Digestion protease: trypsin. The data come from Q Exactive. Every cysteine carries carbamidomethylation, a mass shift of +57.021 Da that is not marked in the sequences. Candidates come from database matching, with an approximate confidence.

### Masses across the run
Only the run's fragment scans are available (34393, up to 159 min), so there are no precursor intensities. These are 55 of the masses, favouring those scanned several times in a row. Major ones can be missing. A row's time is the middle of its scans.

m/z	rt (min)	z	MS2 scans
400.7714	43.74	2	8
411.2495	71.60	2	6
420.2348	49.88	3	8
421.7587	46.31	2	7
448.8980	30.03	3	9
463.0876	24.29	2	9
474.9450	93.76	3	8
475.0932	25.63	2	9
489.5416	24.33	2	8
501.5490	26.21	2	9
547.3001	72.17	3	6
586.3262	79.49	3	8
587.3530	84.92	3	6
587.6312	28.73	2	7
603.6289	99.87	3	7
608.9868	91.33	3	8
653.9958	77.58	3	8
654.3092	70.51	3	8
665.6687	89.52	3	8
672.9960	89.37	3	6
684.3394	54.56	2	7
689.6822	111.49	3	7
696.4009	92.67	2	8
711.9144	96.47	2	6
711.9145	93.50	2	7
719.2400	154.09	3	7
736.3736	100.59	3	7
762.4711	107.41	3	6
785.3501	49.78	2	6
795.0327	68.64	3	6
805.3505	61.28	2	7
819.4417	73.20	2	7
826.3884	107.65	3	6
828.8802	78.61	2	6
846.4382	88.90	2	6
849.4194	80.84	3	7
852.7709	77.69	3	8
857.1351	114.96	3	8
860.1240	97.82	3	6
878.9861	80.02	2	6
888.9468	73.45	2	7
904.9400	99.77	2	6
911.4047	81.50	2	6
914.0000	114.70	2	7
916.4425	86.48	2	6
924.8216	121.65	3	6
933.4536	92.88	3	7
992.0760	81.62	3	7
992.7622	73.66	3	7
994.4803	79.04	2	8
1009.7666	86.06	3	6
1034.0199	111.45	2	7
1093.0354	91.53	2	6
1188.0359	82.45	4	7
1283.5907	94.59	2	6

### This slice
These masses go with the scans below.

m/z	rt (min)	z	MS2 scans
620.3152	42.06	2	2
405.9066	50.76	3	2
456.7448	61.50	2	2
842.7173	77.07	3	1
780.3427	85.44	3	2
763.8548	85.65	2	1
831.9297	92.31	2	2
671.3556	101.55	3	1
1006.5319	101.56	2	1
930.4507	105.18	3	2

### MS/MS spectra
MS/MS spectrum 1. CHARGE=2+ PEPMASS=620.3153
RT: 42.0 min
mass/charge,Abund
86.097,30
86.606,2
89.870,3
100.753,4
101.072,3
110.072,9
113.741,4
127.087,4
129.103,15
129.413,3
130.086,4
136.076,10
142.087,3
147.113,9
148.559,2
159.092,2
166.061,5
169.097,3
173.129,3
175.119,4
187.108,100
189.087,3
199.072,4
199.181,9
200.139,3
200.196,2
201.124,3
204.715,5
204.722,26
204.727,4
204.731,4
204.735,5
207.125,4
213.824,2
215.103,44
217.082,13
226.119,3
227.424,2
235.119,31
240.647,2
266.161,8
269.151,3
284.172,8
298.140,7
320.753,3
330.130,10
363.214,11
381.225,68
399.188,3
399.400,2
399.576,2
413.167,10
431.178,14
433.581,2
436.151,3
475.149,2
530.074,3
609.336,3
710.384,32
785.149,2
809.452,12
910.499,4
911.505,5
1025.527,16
Peak identities:
| m/z | ion |
|---|---|
| 147.113 | y1 +K |
| 284.172 | y2 +H |
| 381.225 | y3 +P |
| 609.336 | y5 +LD |
| 710.384 | y6 +T |
| 809.452 | y7 +V |
| 910.499 | y8 +T |
| 1025.527 | y9 +D |
| 215.103 | b2 +DV |
| 330.130 | b3 +D |
| 431.178 | b4 +T |
| 129.103 | y1-H2O |
| 130.086 | y1-NH3 |
| 266.161 | y2-H2O |
| 363.214 | y3-H2O |
| 413.167 | b4-H2O |
| 187.108 | a2 |
| 173.129 | internal TV-CO |
| 189.087 | internal DT-CO |
| 199.072 | internal DT-H2O |
| 201.124 | internal TV |
| 207.125 | internal PH-CO |
| 217.082 | internal DT |
| 235.119 | internal PH |
| 86.097 | Imm-L/I |
| 110.072 | Imm-H |
| 911.505 | y8 13C |
Match: DVDTVTLDPHK
Confidence in the match: fair

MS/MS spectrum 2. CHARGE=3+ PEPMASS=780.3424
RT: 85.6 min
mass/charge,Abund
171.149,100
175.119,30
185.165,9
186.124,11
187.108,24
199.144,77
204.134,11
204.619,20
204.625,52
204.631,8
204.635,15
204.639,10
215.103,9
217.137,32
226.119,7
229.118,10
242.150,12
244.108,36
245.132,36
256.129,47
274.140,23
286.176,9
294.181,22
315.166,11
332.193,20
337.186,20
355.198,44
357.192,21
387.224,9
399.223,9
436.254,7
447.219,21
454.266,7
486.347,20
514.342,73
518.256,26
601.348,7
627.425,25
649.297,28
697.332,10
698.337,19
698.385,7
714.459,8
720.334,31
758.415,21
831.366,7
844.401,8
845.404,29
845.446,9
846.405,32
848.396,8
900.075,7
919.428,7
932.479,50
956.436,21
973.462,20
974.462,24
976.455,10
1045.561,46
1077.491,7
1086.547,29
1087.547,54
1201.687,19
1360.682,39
Peak identities:
| m/z | ion |
|---|---|
| 204.134 | y2 +GK |
| 332.193 | y3 +Q |
| 447.219 | y4 +D |
| 518.256 | y5 +A |
| 649.297 | y6 +M |
| 720.334 | y7 +A |
| 848.396 | y8 +Q |
| 919.428 | y9 +A |
| 976.455 | y10 +G |
| 1077.491 | y11 +T |
| 244.108 | b2 +WG |
| 357.192 | b3 +I |
| 698.385 | b6 +LDI |
| 186.124 | y2-H2O |
| 187.108 | y2-NH3 |
| 315.166 | y3-NH3 |
| 831.366 | y8-NH3 |
Match: WGILDIEDCCTGAQAMADQGK
Confidence in the match: firm

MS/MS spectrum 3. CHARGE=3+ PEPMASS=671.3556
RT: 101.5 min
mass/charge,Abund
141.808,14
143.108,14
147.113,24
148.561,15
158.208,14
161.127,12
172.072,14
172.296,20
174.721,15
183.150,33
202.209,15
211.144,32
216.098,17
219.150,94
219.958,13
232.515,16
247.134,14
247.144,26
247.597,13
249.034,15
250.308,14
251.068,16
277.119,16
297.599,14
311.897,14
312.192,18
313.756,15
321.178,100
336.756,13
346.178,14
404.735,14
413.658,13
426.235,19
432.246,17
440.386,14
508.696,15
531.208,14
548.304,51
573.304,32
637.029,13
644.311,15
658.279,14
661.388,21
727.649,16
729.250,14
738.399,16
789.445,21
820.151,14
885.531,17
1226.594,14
Peak identities:
| m/z | ion |
|---|---|
| 147.113 | y1 +K |
| 321.178 | y3 +SS |
| 548.304 | y5 +NI |
| 661.388 | y6 +I |
| 789.445 | y7 +Q |
| 247.144 | b2 +VF |
| 219.150 | a2 |
| 312.192 | internal PIT |
| 426.235 | internal PITN |
| 573.304 | internal PITNF |
Match: VFPITNFFEQQINISSK
Confidence in the match: good

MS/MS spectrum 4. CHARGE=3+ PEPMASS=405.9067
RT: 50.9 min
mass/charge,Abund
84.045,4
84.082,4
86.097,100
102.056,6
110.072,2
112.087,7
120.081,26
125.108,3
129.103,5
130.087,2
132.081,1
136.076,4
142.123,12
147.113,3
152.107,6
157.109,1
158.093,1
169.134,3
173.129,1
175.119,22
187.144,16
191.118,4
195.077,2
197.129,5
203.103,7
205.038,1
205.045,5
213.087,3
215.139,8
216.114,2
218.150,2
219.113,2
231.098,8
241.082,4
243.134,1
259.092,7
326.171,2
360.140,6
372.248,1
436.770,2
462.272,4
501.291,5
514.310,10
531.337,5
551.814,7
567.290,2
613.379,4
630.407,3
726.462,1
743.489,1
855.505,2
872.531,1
Peak identities:
| m/z | ion |
|---|---|
| 175.119 | y1 +R |
| 531.337 | y4 +SIR |
| 630.407 | y5 +V |
| 743.489 | y6 +L |
| 372.248 | y6^2 |
| 872.531 | y7 +E |
| 436.770 | y7^2 |
| 501.291 | y8^2 +E |
| 551.814 | y9^2 +T |
| 215.139 | b2 +LT |
| 157.109 | y1-H2O |
| 158.093 | y1-NH3 |
| 514.310 | y4-NH3 |
| 613.379 | y5-NH3 |
| 726.462 | y6-NH3 |
| 855.505 | y7-NH3 |
| 197.129 | b2-H2O |
| 326.171 | b3-H2O |
| 187.144 | a2 |
| 203.103 | internal TE-CO |
| 213.087 | internal TE-H2O |
| 231.098 | internal TE |
| 241.082 | internal EE-H2O |
| 243.134 | internal EL |
| 259.092 | internal EE |
| 360.140 | internal TEE |
| 84.045 | Imm-E-H2O |
| 86.097 | Imm-L/I |
| 102.056 | Imm-E |
| 112.087 | Imm-R-NH3 |
Match: LTEELVSIRR
Confidence in the match: firm

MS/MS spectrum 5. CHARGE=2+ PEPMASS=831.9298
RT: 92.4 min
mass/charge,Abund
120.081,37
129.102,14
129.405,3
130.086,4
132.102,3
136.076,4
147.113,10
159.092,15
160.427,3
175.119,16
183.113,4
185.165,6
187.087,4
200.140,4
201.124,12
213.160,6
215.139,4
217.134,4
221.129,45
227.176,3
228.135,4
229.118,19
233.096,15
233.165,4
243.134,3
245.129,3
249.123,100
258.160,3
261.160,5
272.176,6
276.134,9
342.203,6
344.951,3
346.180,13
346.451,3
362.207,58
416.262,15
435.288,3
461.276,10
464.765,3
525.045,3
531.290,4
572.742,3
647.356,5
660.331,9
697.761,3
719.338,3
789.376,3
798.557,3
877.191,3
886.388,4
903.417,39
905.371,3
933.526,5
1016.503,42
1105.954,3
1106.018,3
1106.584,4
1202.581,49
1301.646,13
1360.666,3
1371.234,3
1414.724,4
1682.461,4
Peak identities: none
Match: unassigned

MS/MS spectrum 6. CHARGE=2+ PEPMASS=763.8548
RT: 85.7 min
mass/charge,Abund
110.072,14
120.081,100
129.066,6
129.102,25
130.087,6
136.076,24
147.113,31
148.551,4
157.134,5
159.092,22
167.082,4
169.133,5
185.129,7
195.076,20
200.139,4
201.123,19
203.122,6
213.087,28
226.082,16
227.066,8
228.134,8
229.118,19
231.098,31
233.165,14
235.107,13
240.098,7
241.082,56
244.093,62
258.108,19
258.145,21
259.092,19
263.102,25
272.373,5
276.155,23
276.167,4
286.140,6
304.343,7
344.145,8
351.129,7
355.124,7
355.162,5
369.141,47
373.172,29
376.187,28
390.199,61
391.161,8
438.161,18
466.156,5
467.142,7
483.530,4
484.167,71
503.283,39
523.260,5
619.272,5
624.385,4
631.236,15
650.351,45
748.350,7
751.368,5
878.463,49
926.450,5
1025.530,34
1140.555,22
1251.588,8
Peak identities:
| m/z | ion |
|---|---|
| 147.113 | y1 +K |
| 276.155 | y2 +E |
| 390.199 | y3 +N |
| 503.283 | y4 +L |
| 650.351 | y5 +F |
| 878.463 | y7 +ID |
| 1025.530 | y8 +F |
| 1140.555 | y9 +D |
| 259.092 | b2 +EE |
| 129.102 | y1-H2O |
| 130.087 | y1-NH3 |
| 258.145 | y2-H2O |
| 373.172 | y3-NH3 |
| 748.350 | y6-NH3 |
| 1251.588 | y10-NH3 |
| 241.082 | b2-H2O |
| 369.141 | b3-H2O |
| 484.167 | b4-H2O |
| 631.236 | b5-H2O |
| 231.098 | a2 |
| 200.139 | internal LN-CO |
| 201.123 | internal ID-CO |
| 228.134 | internal LN |
| 229.118 | internal ID |
| 235.107 | internal DF-CO |
| 240.098 | internal EQ-H2O |
| 244.093 | internal QD |
| 258.108 | internal EQ |
| 263.102 | internal DF |
| 376.187 | internal DFI |
| 391.161 | internal QDF |
| 120.081 | Imm-F |
Match: EEQDFIDFLNEK
Confidence in the match: firm

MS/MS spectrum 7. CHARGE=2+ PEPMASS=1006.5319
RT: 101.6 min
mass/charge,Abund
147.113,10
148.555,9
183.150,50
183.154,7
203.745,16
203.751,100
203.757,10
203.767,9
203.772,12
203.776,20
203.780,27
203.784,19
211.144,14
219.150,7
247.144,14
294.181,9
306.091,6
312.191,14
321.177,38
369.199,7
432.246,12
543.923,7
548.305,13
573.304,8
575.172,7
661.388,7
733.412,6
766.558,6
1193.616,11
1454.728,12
The same neutral mass as scan 3, at another charge and at about the same time. Recurring here: that scan's b2, y1, y3, y5 and y6.
Peak identities:
| m/z | ion |
|---|---|
| 147.113 | y1 +K |
| 321.177 | y3 +SS |
| 548.305 | y5 +NI |
| 661.388 | y6 +I |
| 1193.616 | y10 |
| 1454.728 | y12 +NF |
| 247.144 | b2 +VF |
| 219.150 | a2 |
| 294.181 | internal PIT-H2O |
| 312.191 | internal PIT |
| 573.304 | internal PITNF |
Match: VFPITNFFEQQINISSK
Confidence in the match: good

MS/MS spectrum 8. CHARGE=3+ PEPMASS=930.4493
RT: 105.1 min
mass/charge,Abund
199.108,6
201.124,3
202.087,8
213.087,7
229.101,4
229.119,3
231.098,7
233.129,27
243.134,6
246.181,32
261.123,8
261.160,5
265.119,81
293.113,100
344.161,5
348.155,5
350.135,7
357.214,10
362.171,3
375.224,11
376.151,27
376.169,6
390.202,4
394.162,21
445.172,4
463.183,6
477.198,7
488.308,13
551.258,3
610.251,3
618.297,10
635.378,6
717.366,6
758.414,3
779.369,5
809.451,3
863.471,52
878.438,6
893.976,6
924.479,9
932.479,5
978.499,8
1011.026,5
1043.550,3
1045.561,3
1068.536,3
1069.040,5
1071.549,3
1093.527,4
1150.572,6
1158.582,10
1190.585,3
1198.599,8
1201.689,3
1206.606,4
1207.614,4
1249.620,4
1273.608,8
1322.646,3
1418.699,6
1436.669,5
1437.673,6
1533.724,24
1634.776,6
Peak identities:
| m/z | ion |
|---|---|
| 246.181 | y2 +VK |
| 375.224 | y3 +E |
| 488.308 | y4 +L |
| 635.378 | y5 +F |
| 863.471 | y7 +PM |
| 978.499 | y8 +D |
| 1093.527 | y9 +D |
| 1206.606 | y10 +L |
| 893.976 | y15^2 |
| 1011.026 | y17^2 +SF |
| 1068.536 | y18^2 +D |
| 1198.599 | y20^2 +PY |
| 293.113 | b2 +YE |
| 394.162 | b3 +T |
| 357.214 | y3-H2O |
| 376.151 | b3-H2O |
| 265.119 | a2 |
| 199.108 | internal TP |
| 201.124 | internal LD-CO |
| 213.087 | internal DP |
| 229.101 | internal PM |
| 229.119 | internal LD |
| 231.098 | internal ET |
| 233.129 | internal PY-CO |
| 243.134 | internal LE |
| 261.123 | internal PY |
| 261.160 | internal FL |
| 344.161 | internal TPY-H2O |
| 350.135 | internal DSF |
| 362.171 | internal TPY |
| 376.169 | internal PMF |
| 390.202 | internal FLE |
| 463.183 | internal PYDS |
| 477.198 | internal TPYD |
| 610.251 | internal PYDSF |
| 618.297 | internal PMFLE |
| 717.366 | internal PMFLEV |
| 1069.040 | y18^2 13C |
| 1207.614 | y10 13C |
Match: YETPYDSFPVRLDLDDPMFLEVK
Confidence in the match: firm

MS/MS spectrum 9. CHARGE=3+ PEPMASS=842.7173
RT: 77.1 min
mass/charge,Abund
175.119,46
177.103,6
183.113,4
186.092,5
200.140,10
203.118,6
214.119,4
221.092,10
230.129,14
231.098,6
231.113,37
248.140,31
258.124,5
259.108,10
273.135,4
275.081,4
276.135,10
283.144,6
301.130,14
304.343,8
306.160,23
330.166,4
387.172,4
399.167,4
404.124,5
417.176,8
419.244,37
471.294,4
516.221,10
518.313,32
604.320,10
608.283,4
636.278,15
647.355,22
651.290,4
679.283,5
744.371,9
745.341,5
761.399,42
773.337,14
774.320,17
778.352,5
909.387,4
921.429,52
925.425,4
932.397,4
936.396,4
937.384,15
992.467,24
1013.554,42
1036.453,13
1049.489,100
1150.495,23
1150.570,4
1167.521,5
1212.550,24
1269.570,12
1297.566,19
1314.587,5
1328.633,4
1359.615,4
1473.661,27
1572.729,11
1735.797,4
Peak identities:
| m/z | ion |
|---|---|
| 175.119 | y1 +R |
| 306.160 | y2 +M |
| 419.244 | y3 +L |
| 518.313 | y4 +V |
| 647.355 | y5 +E |
| 761.399 | y6 +N |
| 921.429 | y7 +C |
| 992.467 | y8 +A |
| 1049.489 | y9 +G |
| 1212.550 | y10 +Y |
| 1359.615 | y11 +F |
| 1473.661 | y13 +GG |
| 1572.729 | y14 +V |
| 1735.797 | y15 +Y |
| 276.135 | b2 +QF |
| 1167.521 | b11 |
| 1314.587 | b12 +F |
| 744.371 | y6-NH3 |
| 778.352 | y14-NH3^2 |
| 258.124 | b2-H2O |
| 259.108 | b2-NH3 |
| 417.176 | b4-NH3 |
| 636.278 | b6-H2O |
| 773.337 | b7-H2O |
| 774.320 | b7-NH3 |
| 387.172 | b7-H2O^2 |
| 936.396 | b8-H2O |
| 937.384 | b8-NH3 |
| 1036.453 | b9-NH3 |
| 1150.495 | b11-NH3 |
| 1297.566 | b12-NH3 |
| 248.140 | a2 |
| 214.119 | internal VGG |
| 221.092 | internal GY |
| 273.135 | internal YH-CO |
| 275.081 | internal CN |
| 301.130 | internal YH |
| 404.124 | internal CNE |
Match: QFGTGYHYVGGFYGACNEVLMR
Confidence in the match: firm

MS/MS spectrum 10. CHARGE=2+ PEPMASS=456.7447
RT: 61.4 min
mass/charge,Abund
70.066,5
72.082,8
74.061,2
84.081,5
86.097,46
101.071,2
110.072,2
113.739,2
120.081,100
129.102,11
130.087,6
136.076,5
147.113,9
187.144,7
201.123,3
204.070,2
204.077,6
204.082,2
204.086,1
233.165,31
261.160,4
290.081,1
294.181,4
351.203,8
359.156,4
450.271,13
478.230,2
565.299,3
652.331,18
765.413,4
Peak identities:
| m/z | ion |
|---|---|
| 147.113 | y1 +K |
| 294.181 | y2 +F |
| 351.203 | y3 +G |
| 450.271 | y4 +V |
| 565.299 | y5 +D |
| 652.331 | y6 +S |
| 765.413 | y7 +L |
| 261.160 | b2 +FL |
| 129.102 | y1-H2O |
| 130.087 | y1-NH3 |
| 233.165 | a2 |
| 201.123 | internal LS |
| 359.156 | internal SDVG |
| 72.082 | Imm-V |
| 84.081 | Imm-K-NH3 |
| 86.097 | Imm-L/I |
| 120.081 | Imm-F |
Match: FLSDVGFK
Confidence in the match: firm

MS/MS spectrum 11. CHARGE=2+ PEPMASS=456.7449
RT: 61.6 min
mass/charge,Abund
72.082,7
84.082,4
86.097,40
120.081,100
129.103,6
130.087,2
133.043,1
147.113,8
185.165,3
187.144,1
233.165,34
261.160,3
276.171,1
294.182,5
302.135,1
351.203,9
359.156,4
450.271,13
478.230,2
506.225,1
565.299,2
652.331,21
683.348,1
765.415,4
Same precursor as scan 10 and at about the same time. Shared peaks include scan 10's b2, y1, y2, y3, y4, y5, y6 and y7.
Peak identities:
| m/z | ion |
|---|---|
| 147.113 | y1 +K |
| 294.182 | y2 +F |
| 351.203 | y3 +G |
| 450.271 | y4 +V |
| 565.299 | y5 +D |
| 652.331 | y6 +S |
| 765.415 | y7 +L |
| 261.160 | b2 +FL |
| 129.103 | y1-H2O |
| 130.087 | y1-NH3 |
| 276.171 | y2-H2O |
| 233.165 | a2 |
| 302.135 | internal SDV |
| 359.156 | internal SDVG |
| 72.082 | Imm-V |
| 84.082 | Imm-K-NH3 |
| 86.097 | Imm-L/I |
| 120.081 | Imm-F |
Match: FLSDVGFK
Confidence in the match: firm

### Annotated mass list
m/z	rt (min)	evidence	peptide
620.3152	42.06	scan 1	DVDTVTLDPHK (uncertain)
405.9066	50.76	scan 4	LTEELVSIRR
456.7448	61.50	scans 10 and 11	FLSDVGFK
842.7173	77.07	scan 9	QFGTGYHYVGGFYGACNEVLMR
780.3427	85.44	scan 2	WGILDIEDCCTGAQAMADQGK
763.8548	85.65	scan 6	EEQDFIDFLNEK
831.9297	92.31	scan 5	unassigned
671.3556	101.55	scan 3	VFPITNFFEQQINISSK
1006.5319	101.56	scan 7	VFPITNFFEQQINISSK
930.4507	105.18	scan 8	YETPYDSFPVRLDLDDPMFLEVK